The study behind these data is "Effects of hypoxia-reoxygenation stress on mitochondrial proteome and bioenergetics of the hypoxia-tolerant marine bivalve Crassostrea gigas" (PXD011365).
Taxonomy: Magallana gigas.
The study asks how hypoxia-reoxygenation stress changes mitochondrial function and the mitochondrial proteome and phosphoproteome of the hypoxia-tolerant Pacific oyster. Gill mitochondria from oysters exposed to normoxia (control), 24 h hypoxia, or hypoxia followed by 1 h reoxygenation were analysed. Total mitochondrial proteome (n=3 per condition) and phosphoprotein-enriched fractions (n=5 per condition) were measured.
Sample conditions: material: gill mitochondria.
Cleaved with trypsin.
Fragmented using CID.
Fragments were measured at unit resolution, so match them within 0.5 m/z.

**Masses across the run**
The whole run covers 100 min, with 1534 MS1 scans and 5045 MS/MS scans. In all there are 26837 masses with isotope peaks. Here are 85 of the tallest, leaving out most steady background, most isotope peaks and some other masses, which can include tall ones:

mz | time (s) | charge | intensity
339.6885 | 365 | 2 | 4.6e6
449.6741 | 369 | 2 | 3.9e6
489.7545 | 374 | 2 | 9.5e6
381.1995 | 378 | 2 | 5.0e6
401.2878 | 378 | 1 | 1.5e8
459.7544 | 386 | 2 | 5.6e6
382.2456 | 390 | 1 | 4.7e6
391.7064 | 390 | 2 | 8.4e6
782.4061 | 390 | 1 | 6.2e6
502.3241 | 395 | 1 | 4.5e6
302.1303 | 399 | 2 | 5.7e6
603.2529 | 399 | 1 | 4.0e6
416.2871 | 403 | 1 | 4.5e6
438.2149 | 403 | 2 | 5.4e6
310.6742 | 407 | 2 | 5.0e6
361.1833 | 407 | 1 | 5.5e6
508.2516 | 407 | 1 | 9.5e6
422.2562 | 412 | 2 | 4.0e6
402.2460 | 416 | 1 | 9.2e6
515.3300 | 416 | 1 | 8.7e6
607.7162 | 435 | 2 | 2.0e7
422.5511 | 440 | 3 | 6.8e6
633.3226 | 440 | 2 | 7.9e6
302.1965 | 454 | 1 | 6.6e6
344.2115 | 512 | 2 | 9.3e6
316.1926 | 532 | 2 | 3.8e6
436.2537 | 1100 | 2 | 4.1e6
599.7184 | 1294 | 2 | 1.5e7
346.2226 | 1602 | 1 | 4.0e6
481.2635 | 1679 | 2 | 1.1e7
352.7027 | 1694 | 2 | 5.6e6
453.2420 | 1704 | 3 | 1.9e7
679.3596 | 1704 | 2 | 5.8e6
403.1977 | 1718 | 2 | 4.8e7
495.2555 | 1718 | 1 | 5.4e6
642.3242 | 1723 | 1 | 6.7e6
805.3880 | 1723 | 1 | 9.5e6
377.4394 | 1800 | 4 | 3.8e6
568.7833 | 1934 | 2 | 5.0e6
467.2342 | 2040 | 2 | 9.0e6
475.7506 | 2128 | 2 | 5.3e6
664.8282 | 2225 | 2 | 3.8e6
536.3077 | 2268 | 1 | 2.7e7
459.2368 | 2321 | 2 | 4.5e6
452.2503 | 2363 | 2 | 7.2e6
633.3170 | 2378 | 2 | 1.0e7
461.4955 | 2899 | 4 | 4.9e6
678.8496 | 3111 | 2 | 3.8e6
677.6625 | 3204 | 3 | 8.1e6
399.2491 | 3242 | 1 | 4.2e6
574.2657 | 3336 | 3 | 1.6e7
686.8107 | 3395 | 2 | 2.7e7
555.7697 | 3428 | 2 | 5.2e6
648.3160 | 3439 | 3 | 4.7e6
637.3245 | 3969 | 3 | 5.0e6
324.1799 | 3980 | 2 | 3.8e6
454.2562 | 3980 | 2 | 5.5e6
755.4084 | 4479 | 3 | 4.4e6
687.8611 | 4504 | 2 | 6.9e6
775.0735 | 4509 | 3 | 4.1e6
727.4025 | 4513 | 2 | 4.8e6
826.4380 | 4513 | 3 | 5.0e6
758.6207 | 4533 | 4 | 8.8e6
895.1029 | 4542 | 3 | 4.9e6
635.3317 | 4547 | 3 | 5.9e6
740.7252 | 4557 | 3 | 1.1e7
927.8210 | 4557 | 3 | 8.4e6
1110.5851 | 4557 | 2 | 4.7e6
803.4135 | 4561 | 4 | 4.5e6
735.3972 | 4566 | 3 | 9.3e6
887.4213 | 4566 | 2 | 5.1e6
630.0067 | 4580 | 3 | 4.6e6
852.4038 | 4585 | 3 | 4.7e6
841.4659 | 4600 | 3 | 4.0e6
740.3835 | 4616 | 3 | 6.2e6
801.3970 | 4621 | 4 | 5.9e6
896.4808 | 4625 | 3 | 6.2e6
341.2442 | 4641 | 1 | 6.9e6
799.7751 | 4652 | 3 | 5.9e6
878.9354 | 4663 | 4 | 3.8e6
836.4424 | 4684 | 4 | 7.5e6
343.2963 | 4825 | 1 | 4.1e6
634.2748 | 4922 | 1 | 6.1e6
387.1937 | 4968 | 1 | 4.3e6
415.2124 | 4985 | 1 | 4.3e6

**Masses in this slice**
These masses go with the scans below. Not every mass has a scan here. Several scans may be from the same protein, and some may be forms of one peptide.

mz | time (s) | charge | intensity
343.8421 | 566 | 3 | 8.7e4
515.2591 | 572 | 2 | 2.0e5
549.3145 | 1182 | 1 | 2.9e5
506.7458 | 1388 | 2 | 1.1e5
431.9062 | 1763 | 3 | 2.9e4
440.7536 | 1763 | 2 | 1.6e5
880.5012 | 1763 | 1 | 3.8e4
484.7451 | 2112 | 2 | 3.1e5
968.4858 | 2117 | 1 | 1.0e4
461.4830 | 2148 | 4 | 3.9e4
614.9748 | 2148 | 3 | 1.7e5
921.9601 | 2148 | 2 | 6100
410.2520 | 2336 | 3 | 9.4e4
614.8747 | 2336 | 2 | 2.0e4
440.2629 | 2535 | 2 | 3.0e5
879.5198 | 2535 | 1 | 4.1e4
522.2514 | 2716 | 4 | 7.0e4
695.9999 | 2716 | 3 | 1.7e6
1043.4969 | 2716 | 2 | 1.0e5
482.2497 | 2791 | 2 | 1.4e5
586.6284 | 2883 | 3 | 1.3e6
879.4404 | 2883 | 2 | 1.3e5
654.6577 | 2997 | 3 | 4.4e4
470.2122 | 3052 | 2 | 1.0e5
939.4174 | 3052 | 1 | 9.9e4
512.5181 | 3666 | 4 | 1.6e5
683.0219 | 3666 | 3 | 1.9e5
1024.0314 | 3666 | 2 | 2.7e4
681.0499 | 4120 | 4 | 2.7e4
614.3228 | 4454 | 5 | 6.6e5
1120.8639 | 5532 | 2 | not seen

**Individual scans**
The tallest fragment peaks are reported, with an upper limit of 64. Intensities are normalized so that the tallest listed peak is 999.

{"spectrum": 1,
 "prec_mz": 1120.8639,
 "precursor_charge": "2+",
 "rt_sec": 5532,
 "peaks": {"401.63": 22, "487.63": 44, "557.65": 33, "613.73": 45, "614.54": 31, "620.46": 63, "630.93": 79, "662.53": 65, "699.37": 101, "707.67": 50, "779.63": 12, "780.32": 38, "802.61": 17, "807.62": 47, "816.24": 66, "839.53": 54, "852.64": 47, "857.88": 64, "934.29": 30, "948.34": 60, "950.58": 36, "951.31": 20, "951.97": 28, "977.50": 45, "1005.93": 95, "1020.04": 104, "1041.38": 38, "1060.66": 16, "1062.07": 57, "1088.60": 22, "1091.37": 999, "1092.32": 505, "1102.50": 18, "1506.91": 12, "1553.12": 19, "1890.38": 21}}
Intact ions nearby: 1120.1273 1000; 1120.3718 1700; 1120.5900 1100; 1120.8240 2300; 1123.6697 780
Proposed peptides: unidentified

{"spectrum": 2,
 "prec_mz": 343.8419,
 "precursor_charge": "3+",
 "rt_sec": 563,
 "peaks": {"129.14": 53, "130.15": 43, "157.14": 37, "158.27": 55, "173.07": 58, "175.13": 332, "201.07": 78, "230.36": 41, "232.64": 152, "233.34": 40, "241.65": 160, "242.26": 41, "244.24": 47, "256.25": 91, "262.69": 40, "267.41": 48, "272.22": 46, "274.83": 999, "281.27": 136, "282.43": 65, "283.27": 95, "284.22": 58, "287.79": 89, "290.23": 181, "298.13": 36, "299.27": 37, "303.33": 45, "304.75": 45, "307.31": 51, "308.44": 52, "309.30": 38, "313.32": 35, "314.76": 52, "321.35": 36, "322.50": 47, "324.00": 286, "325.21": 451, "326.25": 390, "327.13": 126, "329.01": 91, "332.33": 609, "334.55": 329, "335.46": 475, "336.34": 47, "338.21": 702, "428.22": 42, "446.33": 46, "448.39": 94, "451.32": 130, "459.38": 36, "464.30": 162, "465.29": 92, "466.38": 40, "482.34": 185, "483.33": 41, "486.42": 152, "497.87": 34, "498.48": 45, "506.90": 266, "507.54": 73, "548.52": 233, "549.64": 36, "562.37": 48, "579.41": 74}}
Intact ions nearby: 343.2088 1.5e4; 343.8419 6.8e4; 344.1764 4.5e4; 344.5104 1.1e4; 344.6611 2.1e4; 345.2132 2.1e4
Proposed peptides:
1. QHSEPLYR, 90%
Explained peaks: 175.13 [y1+], 232.64 [b4-H2O++], 241.65 [b4++], 274.83 [y4++], 281.27 [b5-H2O++], 290.23 [b5++], 325.21 [a3+], 338.21 [y2+], 451.32 [y3+], 482.34 [b4+], 483.33 [b4+ M+1]

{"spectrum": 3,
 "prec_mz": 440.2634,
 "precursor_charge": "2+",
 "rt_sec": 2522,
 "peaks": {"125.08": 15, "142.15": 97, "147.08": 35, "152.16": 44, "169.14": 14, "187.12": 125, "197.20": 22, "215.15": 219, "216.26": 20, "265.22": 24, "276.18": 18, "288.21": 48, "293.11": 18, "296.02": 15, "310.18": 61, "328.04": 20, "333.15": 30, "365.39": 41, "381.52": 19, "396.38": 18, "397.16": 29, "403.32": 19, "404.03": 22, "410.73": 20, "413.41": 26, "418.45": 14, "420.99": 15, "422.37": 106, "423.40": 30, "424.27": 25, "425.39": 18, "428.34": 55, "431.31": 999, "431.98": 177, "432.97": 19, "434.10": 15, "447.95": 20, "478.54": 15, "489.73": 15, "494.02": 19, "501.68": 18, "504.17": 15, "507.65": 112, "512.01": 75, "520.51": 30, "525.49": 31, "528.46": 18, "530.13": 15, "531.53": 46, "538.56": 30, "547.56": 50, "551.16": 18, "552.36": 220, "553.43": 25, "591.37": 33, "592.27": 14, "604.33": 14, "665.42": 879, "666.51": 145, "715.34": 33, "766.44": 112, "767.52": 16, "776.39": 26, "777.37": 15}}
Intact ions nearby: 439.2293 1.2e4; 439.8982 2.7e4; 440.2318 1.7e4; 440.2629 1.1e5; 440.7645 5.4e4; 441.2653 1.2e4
Proposed peptides:
1. LTILYEK, 90%
Explained peaks: 147.08 [y1+], 187.12 [a2+], 197.20 [b2-H2O+], 215.15 [b2+], 310.18 [b3-H2O+], 413.41 [a4+], 431.31 [parent-H2O++], 552.36 [y4+], 553.43 [y4+ M+1], 665.42 [y5+], 666.51 [y5+ M+1], 715.34 [b6-H2O+], 766.44 [y6+], 767.52 [y6+ M+1]

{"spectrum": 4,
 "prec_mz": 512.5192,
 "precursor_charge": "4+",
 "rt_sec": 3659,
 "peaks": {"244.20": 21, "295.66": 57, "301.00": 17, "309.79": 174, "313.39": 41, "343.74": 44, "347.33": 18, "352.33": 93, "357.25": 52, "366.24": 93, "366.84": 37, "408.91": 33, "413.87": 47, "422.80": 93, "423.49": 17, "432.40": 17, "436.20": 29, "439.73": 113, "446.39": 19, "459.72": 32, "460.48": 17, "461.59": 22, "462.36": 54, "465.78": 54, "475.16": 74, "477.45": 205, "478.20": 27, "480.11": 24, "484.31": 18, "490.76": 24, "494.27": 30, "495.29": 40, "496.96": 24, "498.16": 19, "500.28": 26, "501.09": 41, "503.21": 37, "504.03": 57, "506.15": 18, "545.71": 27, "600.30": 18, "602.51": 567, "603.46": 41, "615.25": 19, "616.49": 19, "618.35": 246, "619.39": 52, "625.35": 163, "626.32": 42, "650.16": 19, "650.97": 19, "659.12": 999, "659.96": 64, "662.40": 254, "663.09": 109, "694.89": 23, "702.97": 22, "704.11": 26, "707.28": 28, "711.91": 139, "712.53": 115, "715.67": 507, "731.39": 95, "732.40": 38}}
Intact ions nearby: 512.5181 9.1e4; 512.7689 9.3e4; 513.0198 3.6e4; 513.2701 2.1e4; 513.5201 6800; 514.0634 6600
Proposed peptides:
1. DKSTWLIIHDNVYDVTK, 99%
Explained peaks: 244.20 [b2+], 309.79 [b5++], 366.24 [b6++], 422.80 [b7++], 439.73 [y11+++], 462.36 [y4+], 477.45 [y8++ or y12+++], 602.51 [y10++], 618.35 [b5+], 619.39 [b5+ M+1], 625.35 [y5+], 626.32 [y5+ M+1], 659.12 [y11++], 662.40 [b11++], 711.91 [b12++], 715.67 [y12++], 731.39 [b6+], 732.40 [b6+ M+1]

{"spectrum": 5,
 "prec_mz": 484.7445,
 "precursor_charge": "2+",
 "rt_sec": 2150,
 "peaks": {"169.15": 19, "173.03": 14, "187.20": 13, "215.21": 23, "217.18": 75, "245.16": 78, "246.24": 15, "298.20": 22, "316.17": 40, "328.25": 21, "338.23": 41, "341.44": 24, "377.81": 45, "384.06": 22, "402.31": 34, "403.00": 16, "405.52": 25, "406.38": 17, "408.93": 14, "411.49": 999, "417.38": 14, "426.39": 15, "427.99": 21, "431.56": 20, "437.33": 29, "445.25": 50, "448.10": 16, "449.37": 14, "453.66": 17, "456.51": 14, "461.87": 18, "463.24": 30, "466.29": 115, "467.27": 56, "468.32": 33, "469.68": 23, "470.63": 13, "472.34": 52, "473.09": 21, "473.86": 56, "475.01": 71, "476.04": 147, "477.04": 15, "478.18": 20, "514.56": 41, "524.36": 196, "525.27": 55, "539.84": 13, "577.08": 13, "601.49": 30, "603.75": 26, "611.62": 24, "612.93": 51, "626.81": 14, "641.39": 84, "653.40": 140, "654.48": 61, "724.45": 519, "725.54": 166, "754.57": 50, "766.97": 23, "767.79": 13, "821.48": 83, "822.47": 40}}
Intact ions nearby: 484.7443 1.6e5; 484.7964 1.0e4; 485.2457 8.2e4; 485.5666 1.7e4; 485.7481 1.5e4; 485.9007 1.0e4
Proposed peptides:
1. FPAESVYR, 95%
Explained peaks: 217.18 [a2+], 245.16 [b2+], 298.20 [b3-H2O+], 316.17 [b3+], 338.23 [y2+], 411.49 [y7++], 437.33 [y3+], 445.25 [b4+], 476.04 [parent-H2O++], 524.36 [y4+], 525.27 [y4+ M+1], 653.40 [y5+], 654.48 [y5+ M+1], 724.45 [y6+], 725.54 [y6+ M+1], 821.48 [y7+], 822.47 [y7+ M+1]

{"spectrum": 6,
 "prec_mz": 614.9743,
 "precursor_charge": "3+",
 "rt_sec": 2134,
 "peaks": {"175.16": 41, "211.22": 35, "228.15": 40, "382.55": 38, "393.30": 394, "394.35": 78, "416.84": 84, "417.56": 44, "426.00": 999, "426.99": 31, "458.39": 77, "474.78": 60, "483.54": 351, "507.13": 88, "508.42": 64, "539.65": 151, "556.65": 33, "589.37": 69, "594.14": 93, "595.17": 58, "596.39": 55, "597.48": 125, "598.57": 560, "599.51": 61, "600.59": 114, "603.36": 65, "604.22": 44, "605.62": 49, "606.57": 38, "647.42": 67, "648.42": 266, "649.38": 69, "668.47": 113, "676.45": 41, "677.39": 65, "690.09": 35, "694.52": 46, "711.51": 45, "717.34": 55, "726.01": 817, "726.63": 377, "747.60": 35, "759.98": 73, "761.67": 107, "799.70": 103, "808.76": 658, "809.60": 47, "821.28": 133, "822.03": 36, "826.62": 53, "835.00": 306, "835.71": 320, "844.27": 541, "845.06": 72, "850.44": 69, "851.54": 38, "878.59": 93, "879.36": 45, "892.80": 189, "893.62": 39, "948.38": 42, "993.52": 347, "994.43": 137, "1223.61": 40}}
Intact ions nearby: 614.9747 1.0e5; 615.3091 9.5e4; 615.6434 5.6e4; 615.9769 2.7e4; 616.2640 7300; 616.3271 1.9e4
Proposed peptides:
1. RAPPPETEDSVRDAFR, 99%
Explained peaks: 175.16 [y1+], 211.22 [b2-NH3+], 228.15 [b2+], 393.30 [y3+], 394.35 [y3+ M+1], 426.00 [y7++], 483.54 [y8++], 507.13 [y13+++], 508.42 [y4+], 539.65 [y14+++ or y9-NH3++], 598.57 [y10++], 647.42 [y5-NH3+], 648.42 [b6+], 649.38 [b6+ M+1], 668.47 [b12++], 711.51 [y12++], 726.01 [b13++], 759.98 [y13++], 761.67 [b14++], 799.70 [y14-H2O++], 808.76 [y14++], 835.00 [b15++], 844.27 [y15++], 850.44 [y7+], 851.54 [y7+ M+1], 878.59 [b8+], 993.52 [b9+], 994.43 [b9+ M+1]

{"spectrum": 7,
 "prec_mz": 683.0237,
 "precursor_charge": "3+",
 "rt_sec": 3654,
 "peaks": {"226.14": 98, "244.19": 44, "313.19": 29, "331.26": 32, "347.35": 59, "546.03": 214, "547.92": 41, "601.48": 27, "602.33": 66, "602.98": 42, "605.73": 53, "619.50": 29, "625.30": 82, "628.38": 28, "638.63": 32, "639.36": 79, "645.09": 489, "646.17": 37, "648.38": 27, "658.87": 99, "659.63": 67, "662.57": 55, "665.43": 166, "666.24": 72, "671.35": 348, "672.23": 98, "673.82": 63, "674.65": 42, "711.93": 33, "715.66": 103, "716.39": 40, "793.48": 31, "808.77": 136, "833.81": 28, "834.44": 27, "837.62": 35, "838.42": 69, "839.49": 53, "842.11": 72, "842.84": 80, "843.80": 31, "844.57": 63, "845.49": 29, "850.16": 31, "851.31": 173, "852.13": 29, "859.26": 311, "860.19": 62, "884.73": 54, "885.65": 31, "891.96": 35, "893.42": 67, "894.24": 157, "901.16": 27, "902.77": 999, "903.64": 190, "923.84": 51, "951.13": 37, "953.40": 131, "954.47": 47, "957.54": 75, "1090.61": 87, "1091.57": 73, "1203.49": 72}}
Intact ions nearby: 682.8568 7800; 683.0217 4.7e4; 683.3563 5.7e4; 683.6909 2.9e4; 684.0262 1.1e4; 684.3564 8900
Same neutral mass as scan 4, in a different charge state and at about the same time. The peaks in common include scan 4's b2+, b11++, b12++, y5+, y11++ and y12++.
Proposed peptides:
1. DKSTWLIIHDNVYDVTK, 99%
Explained peaks: 226.14 [b2-H2O+], 244.19 [b2+], 331.26 [b3+], 347.35 [y3+], 546.03 [y9++], 547.92 [b9++], 625.30 [y5+], 645.09 [y16+++], 658.87 [y11++], 662.57 [b11++], 711.93 [b12++], 715.66 [y12++], 793.48 [b13++], 808.77 [y13++], 838.42 [y7+], 844.57 [b7+], 845.49 [b7+ M+1], 851.31 [b14++], 859.26 [y14++], 902.77 [y15++], 951.13 [b16++], 953.40 [y8+], 954.47 [y8+ M+1], 957.54 [b8+], 1090.61 [y9+], 1091.57 [y9+ M+1], 1203.49 [y10+]

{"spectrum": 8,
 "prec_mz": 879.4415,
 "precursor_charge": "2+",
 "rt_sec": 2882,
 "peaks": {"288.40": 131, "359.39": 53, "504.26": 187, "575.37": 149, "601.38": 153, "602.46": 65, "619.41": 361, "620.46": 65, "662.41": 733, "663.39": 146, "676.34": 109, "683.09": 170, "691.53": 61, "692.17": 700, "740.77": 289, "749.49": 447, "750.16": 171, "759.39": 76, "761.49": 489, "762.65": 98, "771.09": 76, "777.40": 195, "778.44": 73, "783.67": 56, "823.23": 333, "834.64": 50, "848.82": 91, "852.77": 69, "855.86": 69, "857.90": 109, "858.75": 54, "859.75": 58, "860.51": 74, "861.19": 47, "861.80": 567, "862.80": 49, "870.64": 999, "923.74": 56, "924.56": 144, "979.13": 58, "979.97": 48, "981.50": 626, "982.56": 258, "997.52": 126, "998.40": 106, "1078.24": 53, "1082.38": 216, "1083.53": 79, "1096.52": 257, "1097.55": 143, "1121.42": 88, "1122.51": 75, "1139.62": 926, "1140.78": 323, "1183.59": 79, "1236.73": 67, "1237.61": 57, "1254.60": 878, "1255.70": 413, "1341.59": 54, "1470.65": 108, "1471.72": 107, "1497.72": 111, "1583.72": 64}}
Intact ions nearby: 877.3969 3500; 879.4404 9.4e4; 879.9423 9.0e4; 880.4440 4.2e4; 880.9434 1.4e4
Proposed peptides:
1. IFDKDGTGYVSASELR, 99%
Explained peaks: 288.40 [y2+], 504.26 [y4+ or b4+], 575.37 [y5+], 601.38 [b5-H2O+], 602.46 [b5-H2O+ M+1], 619.41 [b5+], 620.46 [b5+ M+1], 662.41 [y6+], 663.39 [y6+ M+1], 676.34 [b6+], 683.09 [y13-H2O++], 692.17 [y13++], 749.49 [y14++], 759.39 [b7-H2O+], 761.49 [y7+], 762.65 [y7+ M+1], 777.40 [b7+], 778.44 [b7+ M+1], 823.23 [y15++], 870.64 [parent-H2O++], 924.56 [y8+], 981.50 [y9+], 982.56 [y9+ M+1], 997.52 [b9+], 1082.38 [y10+], 1083.53 [y10+ M+1], 1096.52 [b10+], 1097.55 [b10+ M+1], 1139.62 [y11+], 1140.78 [y11+ M+1], 1183.59 [b11+], 1254.60 [y12+], 1255.70 [y12+ M+1], 1341.59 [b13+], 1470.65 [b14+], 1471.72 [b14+ M+1], 1497.72 [y14+], 1583.72 [b15+]

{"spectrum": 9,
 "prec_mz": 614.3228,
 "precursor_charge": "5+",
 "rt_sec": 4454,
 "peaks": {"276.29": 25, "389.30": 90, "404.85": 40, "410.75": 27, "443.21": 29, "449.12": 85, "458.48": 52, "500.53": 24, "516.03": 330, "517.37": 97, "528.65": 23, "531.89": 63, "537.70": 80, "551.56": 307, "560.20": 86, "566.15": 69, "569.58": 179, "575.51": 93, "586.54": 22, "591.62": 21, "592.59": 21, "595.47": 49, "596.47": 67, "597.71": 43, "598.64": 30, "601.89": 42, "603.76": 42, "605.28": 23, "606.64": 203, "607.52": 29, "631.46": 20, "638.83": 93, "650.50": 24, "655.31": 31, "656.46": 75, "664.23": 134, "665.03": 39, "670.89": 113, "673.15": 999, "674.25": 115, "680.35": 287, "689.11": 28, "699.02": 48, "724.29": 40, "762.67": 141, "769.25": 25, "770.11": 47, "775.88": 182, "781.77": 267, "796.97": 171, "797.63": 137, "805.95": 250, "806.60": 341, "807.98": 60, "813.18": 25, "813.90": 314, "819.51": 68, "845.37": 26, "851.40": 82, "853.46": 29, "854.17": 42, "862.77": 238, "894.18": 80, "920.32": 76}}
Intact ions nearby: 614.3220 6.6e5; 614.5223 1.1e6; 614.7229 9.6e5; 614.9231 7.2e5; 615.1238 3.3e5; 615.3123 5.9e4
Proposed peptides:
1. KLEELLGDVHIEM(+15.99)SLDQADRELQLTR, 99%
Explained peaks: 276.29 [y2+], 389.30 [y3+], 516.03 [y8++ or y13+++], 517.37 [y4+], 551.56 [y9++], 575.51 [b15+++], 673.15 [y11++], 762.67 [b13++ or y19+++], 781.77 [y20+++], 796.97 [b14-H2O++], 805.95 [b14++], 851.40 [b22+++ or y22-NH3+++], 862.77 [b15++]

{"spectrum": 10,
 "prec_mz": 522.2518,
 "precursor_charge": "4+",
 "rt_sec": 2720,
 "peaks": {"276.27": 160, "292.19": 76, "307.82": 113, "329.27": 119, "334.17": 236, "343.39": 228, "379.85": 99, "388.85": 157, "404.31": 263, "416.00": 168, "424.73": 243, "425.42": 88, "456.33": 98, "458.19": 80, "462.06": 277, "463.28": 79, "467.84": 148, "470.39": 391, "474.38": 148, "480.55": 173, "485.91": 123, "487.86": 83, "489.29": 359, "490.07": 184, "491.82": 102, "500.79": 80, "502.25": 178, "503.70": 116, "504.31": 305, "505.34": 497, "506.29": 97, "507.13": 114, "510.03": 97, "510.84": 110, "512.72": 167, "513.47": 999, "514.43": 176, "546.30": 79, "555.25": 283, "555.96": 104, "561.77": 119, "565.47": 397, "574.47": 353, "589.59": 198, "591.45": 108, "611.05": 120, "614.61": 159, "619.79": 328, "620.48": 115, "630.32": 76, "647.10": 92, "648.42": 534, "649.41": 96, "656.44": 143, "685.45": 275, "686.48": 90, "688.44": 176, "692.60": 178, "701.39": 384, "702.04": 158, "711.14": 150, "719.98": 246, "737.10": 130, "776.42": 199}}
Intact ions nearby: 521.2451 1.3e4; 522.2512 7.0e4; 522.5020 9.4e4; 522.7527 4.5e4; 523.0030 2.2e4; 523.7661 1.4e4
Proposed peptides:
1. NRELTAYEAVYQEDQTR, 99%
Explained peaks: 276.27 [y2+], 307.82 [b5++], 343.39 [b6++], 404.31 [y3+], 470.39 [y7++], 489.29 [b8++], 502.25 [y4-NH3+], 513.47 [b4+], 514.43 [b4+ M+1], 546.30 [y9-H2O++], 555.25 [y9++], 565.47 [b10-H2O++], 574.47 [b10++], 619.79 [y10++], 630.32 [y5-H2O+], 648.42 [y5+], 649.41 [y5+ M+1], 685.45 [b6+], 686.48 [b6+ M+1], 701.39 [y11++], 719.98 [b12++], 737.10 [y12++], 776.42 [y6+]

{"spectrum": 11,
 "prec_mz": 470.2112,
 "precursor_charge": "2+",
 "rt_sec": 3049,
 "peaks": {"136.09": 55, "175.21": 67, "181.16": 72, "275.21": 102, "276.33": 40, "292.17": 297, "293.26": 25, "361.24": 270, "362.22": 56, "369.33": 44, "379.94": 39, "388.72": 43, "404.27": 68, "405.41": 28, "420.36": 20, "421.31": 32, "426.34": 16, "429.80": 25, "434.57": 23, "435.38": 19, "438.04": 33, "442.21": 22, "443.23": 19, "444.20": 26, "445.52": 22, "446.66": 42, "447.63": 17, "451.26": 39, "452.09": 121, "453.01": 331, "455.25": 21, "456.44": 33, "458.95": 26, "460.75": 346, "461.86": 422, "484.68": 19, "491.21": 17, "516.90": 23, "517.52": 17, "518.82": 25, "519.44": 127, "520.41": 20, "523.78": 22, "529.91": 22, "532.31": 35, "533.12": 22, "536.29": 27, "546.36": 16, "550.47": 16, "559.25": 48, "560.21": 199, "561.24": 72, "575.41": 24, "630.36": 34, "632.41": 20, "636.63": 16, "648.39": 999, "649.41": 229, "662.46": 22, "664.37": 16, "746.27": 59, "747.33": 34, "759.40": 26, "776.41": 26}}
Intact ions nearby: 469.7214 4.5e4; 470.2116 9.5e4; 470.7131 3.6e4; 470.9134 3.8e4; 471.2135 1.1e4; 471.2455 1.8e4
Proposed peptides:
1. YQEDQTR, 99%
Explained peaks: 175.21 [y1+], 275.21 [b2-NH3+], 292.17 [b2+], 388.72 [y6++], 421.31 [b3+], 460.75 [parent-H2O++], 519.44 [y4+], 520.41 [y4+ M+1], 536.29 [b4+], 630.36 [y5-H2O+], 648.39 [y5+], 649.41 [y5+ M+1], 664.37 [b5+], 759.40 [y6-NH3+], 776.41 [y6+]

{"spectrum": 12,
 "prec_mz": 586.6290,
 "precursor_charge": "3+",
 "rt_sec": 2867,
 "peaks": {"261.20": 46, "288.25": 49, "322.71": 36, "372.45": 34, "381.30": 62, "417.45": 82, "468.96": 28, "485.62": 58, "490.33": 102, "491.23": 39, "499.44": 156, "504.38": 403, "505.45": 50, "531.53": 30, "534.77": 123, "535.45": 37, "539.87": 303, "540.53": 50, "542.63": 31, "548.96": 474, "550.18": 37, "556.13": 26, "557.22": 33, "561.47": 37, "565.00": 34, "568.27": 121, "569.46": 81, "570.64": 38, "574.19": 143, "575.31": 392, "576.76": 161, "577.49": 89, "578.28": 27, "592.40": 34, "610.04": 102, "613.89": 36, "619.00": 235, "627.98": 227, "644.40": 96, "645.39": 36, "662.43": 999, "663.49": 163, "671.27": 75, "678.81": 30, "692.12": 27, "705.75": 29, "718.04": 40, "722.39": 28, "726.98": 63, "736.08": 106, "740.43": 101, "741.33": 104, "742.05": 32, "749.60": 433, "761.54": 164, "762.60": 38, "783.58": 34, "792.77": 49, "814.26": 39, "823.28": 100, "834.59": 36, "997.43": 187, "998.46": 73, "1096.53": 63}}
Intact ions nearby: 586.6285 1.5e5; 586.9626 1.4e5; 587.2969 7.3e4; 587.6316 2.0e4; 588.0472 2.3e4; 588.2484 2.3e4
Same neutral mass as scan 8, at another charge and at about the same time. Recurring here: scan 8's b9+, b10+, y5+, y6+, y7+, y13++, y14++ and y15++.
Proposed peptides:
1. IFDKDGTGYVSASELR, 99%
Explained peaks: 261.20 [b2+], 417.45 [y3+], 490.33 [b9-H2O++], 499.44 [b9++], 504.38 [y4+ or b4+], 539.87 [b10-H2O++], 548.96 [b10++], 575.31 [y5+], 592.40 [b11++], 619.00 [b12-H2O++ or y12-H2O++], 627.98 [y12++ or b12++], 644.40 [y6-H2O+], 662.43 [y6+], 663.49 [y6+ M+1], 692.12 [y13++], 736.08 [b14++], 740.43 [y14-H2O++], 749.60 [y14++], 761.54 [y7+], 762.60 [y7+ M+1], 823.28 [y15++], 834.59 [b8+], 997.43 [b9+], 998.46 [b9+ M+1], 1096.53 [b10+]

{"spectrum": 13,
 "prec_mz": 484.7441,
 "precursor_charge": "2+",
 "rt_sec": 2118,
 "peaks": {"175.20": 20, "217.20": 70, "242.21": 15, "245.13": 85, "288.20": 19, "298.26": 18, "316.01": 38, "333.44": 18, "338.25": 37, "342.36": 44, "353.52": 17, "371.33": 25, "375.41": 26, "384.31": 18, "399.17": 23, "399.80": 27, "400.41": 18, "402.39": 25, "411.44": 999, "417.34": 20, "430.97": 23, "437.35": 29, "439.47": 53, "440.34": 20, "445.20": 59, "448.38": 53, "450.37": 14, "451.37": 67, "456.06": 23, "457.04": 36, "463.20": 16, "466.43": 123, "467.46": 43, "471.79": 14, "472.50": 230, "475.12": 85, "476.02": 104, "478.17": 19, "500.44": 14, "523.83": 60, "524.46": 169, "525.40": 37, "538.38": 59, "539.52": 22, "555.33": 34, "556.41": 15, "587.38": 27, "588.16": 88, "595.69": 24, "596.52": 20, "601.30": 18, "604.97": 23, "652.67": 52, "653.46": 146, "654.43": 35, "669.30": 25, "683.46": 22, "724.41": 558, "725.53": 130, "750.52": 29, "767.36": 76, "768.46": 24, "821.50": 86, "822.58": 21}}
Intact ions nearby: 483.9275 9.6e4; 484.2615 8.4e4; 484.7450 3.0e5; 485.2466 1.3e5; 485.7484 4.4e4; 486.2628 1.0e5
Same precursor as scan 5. Shared peaks include that scan's b4+, y2+, y3+, y4+, y5+, y6+, y7+ and y7++.
Proposed peptides:
1. FPAESVYR, 95%
Explained peaks: 217.20 [a2+], 245.13 [b2+], 338.25 [y2+], 411.44 [y7++], 437.35 [y3+], 445.20 [b4+], 476.02 [parent-H2O++], 524.46 [y4+], 525.40 [y4+ M+1], 653.46 [y5+], 654.43 [y5+ M+1], 724.41 [y6+], 725.53 [y6+ M+1], 821.50 [y7+], 822.58 [y7+ M+1]

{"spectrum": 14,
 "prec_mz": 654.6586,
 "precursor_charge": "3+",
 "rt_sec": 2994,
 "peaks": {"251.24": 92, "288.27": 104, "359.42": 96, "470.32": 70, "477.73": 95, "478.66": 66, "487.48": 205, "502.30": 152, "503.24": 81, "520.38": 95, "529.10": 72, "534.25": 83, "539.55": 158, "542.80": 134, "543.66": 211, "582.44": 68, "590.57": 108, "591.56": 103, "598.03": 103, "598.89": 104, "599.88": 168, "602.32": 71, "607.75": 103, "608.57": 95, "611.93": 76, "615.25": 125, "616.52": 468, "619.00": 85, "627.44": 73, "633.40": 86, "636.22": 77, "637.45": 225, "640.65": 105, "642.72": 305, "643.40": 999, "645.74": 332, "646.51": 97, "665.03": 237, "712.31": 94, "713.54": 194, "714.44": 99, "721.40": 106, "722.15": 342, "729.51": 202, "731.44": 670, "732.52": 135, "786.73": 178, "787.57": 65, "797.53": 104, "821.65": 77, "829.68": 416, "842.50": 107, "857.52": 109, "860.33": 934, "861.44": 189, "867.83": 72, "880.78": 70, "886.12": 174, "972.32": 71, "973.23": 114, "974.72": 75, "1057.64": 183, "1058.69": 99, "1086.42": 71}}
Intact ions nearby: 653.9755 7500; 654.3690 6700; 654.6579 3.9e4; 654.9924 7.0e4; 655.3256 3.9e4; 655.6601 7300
Proposed peptides:
1. QDFELNKNLEDEQAIR, 99%
Explained peaks: 288.27 [y2+], 359.42 [y3+], 470.32 [y4-NH3+], 487.48 [y4+ or y8++], 502.30 [b4-H2O+], 520.38 [b4+], 615.25 [b5-H2O+], 616.52 [y5+ or b10++], 633.40 [b5+], 722.15 [y12++], 729.51 [b12-H2O++ or b6-H2O+], 731.44 [y6+], 732.52 [y6+ M+1], 786.73 [y13++], 842.50 [y7-H2O+], 857.52 [b7-H2O+], 860.33 [y7+ or y14++]

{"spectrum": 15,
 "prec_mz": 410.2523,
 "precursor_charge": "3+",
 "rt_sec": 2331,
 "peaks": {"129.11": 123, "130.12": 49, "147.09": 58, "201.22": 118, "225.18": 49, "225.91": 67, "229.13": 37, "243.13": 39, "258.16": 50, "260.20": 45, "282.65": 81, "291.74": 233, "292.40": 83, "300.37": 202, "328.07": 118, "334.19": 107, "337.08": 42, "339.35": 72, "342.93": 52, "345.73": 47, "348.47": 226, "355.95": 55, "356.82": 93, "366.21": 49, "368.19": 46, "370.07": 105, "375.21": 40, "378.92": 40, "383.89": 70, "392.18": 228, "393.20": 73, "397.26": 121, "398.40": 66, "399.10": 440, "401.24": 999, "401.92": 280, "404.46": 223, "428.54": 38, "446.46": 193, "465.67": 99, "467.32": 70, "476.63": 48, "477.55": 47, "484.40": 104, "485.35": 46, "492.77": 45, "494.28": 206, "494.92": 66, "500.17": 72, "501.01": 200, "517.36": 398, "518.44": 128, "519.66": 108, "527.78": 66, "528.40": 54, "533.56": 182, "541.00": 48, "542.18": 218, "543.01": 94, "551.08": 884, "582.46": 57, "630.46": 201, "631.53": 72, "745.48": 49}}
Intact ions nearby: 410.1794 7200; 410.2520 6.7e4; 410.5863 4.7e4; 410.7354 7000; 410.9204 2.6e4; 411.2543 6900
Proposed peptides:
1. KINKDIAWLK, 99%
Explained peaks: 129.11 [y1-H2O+], 147.09 [y1+], 225.18 [b2-NH3+], 260.20 [y2+], 300.37 [b5++], 356.82 [b6++], 392.18 [b7++], 404.46 [parent-H2O+++], 446.46 [y3+], 467.32 [b4-NH3+], 484.40 [b4+], 494.28 [y8++], 517.36 [y4+], 518.44 [y4+ M+1], 542.18 [b9++ or y9-H2O++], 551.08 [y9++], 630.46 [y5+], 631.53 [y5+ M+1], 745.48 [y6+]

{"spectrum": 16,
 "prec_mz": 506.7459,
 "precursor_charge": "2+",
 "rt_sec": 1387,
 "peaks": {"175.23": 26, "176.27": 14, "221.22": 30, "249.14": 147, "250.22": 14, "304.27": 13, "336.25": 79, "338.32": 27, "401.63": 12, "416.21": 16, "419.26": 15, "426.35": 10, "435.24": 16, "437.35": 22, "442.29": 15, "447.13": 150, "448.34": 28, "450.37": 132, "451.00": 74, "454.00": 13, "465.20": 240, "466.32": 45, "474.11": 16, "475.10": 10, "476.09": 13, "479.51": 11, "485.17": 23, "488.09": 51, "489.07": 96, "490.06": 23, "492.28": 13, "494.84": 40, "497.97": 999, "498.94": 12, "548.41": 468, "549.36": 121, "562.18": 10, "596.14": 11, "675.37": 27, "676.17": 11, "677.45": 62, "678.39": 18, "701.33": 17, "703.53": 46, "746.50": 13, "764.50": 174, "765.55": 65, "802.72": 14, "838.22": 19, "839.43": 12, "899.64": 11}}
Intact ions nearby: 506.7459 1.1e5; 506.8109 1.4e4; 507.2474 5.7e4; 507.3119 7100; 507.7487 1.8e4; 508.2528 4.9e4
Compared with scan 2, the neutral mass is about 17.03 Da lighter. The peaks in common include scan 2's y1+ and y2+. Moved by the same mass: that scan's b4+ to 465.20.
Proposed peptides:
1. (-17.03)-QHSEPLYR, 99%
Explained peaks: 175.23 [y1+], 221.22 [a2+], 249.14 [b2+], 336.25 [b3+], 338.32 [y2+], 437.35 [a4+], 447.13 [b4-H2O+], 465.20 [b4+], 466.32 [b4+ M+1], 497.97 [parent-H2O++], 548.41 [y4+], 549.36 [y4+ M+1], 675.37 [b6+], 676.17 [b6+ M+1], 677.45 [y5+], 678.39 [y5+ M+1], 764.50 [y6+], 765.55 [y6+ M+1]

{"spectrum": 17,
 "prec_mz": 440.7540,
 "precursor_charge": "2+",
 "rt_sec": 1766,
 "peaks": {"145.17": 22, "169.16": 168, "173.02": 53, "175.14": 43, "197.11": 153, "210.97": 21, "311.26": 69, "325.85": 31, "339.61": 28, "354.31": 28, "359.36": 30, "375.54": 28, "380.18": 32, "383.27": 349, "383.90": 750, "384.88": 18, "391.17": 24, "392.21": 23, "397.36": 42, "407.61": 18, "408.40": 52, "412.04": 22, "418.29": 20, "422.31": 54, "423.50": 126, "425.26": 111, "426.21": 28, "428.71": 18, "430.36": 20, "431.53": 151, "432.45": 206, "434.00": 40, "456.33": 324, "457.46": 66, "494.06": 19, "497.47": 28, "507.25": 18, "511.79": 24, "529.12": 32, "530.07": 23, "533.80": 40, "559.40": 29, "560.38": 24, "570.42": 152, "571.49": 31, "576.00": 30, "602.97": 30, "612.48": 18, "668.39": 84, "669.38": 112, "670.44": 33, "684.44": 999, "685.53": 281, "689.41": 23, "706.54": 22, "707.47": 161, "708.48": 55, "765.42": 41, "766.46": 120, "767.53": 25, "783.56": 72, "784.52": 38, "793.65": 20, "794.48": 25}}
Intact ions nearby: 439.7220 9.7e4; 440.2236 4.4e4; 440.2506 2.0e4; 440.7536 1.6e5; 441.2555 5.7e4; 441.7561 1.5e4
Proposed peptides:
1. PVNNPALR, 99%
Explained peaks: 169.16 [a2+], 175.14 [y1+], 197.11 [b2+], 311.26 [b3+], 359.36 [y3+], 425.26 [b4+], 426.21 [b4+ M+1], 456.33 [y4+], 457.46 [y4+ M+1], 570.42 [y5+], 571.49 [y5+ M+1], 684.44 [y6+], 685.53 [y6+ M+1], 689.41 [b7-NH3+], 706.54 [b7+], 766.46 [y7-NH3+], 767.53 [y7-NH3+ M+1], 783.56 [y7+], 784.52 [y7+ M+1]

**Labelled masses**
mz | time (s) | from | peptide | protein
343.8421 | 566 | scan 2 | QHSEPLYR | NADH dehydrogenase [ubiquinone] 1 alpha subcomplex subunit 5 (A0A8W8L022)
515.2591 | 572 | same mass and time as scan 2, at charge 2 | QHSEPLYR | NADH dehydrogenase [ubiquinone] 1 alpha subcomplex subunit 5 (A0A8W8L022)
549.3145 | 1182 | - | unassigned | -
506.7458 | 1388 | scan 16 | (-17.03)-QHSEPLYR | NADH dehydrogenase [ubiquinone] 1 alpha subcomplex subunit 5 (A0A8W8L022)
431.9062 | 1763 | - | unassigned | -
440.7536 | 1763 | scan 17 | PVNNPALR | ATP synthase F(0) complex subunit e, mitochondrial (K1REP0)
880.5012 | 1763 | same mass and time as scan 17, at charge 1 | PVNNPALR | ATP synthase F(0) complex subunit e, mitochondrial (K1REP0)
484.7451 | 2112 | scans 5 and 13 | FPAESVYR | NADH dehydrogenase [ubiquinone] 1 alpha subcomplex subunit 5 (A0A8W8L022)
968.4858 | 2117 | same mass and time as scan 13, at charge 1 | FPAESVYR | NADH dehydrogenase [ubiquinone] 1 alpha subcomplex subunit 5 (A0A8W8L022)
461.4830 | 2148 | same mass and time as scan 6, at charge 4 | RAPPPETEDSVRDAFR | Sulfhydryl light chain (A0A8W8I9X7)
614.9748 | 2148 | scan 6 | RAPPPETEDSVRDAFR | Sulfhydryl light chain (A0A8W8I9X7)
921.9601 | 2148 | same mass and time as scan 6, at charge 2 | RAPPPETEDSVRDAFR | Sulfhydryl light chain (A0A8W8I9X7)
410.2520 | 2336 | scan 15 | KINKDIAWLK | ATP synthase F(0) complex subunit e, mitochondrial (K1REP0)
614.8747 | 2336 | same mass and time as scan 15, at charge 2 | KINKDIAWLK | ATP synthase F(0) complex subunit e, mitochondrial (K1REP0)
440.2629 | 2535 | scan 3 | LTILYEK | NADH dehydrogenase [ubiquinone] 1 alpha subcomplex subunit 5 (A0A8W8L022)
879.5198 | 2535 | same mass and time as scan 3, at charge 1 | LTILYEK | NADH dehydrogenase [ubiquinone] 1 alpha subcomplex subunit 5 (A0A8W8L022)
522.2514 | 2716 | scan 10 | NRELTAYEAVYQEDQTR | ATP synthase F(0) complex subunit e, mitochondrial (K1REP0)
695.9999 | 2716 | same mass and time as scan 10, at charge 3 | NRELTAYEAVYQEDQTR | ATP synthase F(0) complex subunit e, mitochondrial (K1REP0)
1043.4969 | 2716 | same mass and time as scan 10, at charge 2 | NRELTAYEAVYQEDQTR | ATP synthase F(0) complex subunit e, mitochondrial (K1REP0)
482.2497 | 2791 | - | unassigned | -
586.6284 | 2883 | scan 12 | IFDKDGTGYVSASELR | Sulfhydryl light chain (A0A8W8I9X7)
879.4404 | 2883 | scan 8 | IFDKDGTGYVSASELR | Sulfhydryl light chain (A0A8W8I9X7)
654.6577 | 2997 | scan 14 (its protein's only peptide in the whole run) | QDFELNKNLEDEQAIR | LYR motif-containing protein 2 (A0A8W8JE80) (rests on one peptide)
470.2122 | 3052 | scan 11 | YQEDQTR | ATP synthase F(0) complex subunit e, mitochondrial (K1REP0)
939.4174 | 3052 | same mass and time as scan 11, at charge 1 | YQEDQTR | ATP synthase F(0) complex subunit e, mitochondrial (K1REP0)
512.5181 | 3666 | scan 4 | DKSTWLIIHDNVYDVTK | Cytochrome b5 (K1QK18)
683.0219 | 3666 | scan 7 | DKSTWLIIHDNVYDVTK | Cytochrome b5 (K1QK18)
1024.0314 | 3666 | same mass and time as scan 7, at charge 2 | DKSTWLIIHDNVYDVTK | Cytochrome b5 (K1QK18)
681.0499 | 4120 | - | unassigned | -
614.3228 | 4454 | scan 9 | KLEELLGDVHIEM(+15.99)SLDQADRELQLTR | NADH dehydrogenase [ubiquinone] 1 alpha subcomplex subunit 5 (A0A8W8L022)
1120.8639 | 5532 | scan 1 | unassigned | -

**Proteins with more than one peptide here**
- Scans 2, 3, 5, 9, 13 and 16: 4 peptides of NADH dehydrogenase [ubiquinone] 1 alpha subcomplex subunit 5 (A0A8W8L022, Magallana gigas). These scans cover residues 26-32, 40-55 and 69-94 of its 119 residues.
- Scans 6, 8 and 12: 2 peptides of Sulfhydryl light chain (A0A8W8I9X7, Magallana gigas). These scans cover residues 72-103 of its 146 residues.
- Scans 10, 11, 15 and 17: 4 peptides of ATP synthase F(0) complex subunit e, mitochondrial (CGI_10028023, K1REP0, Magallana gigas). These scans cover residues 10-17, 35-51 and 58-67 of its 101 residues.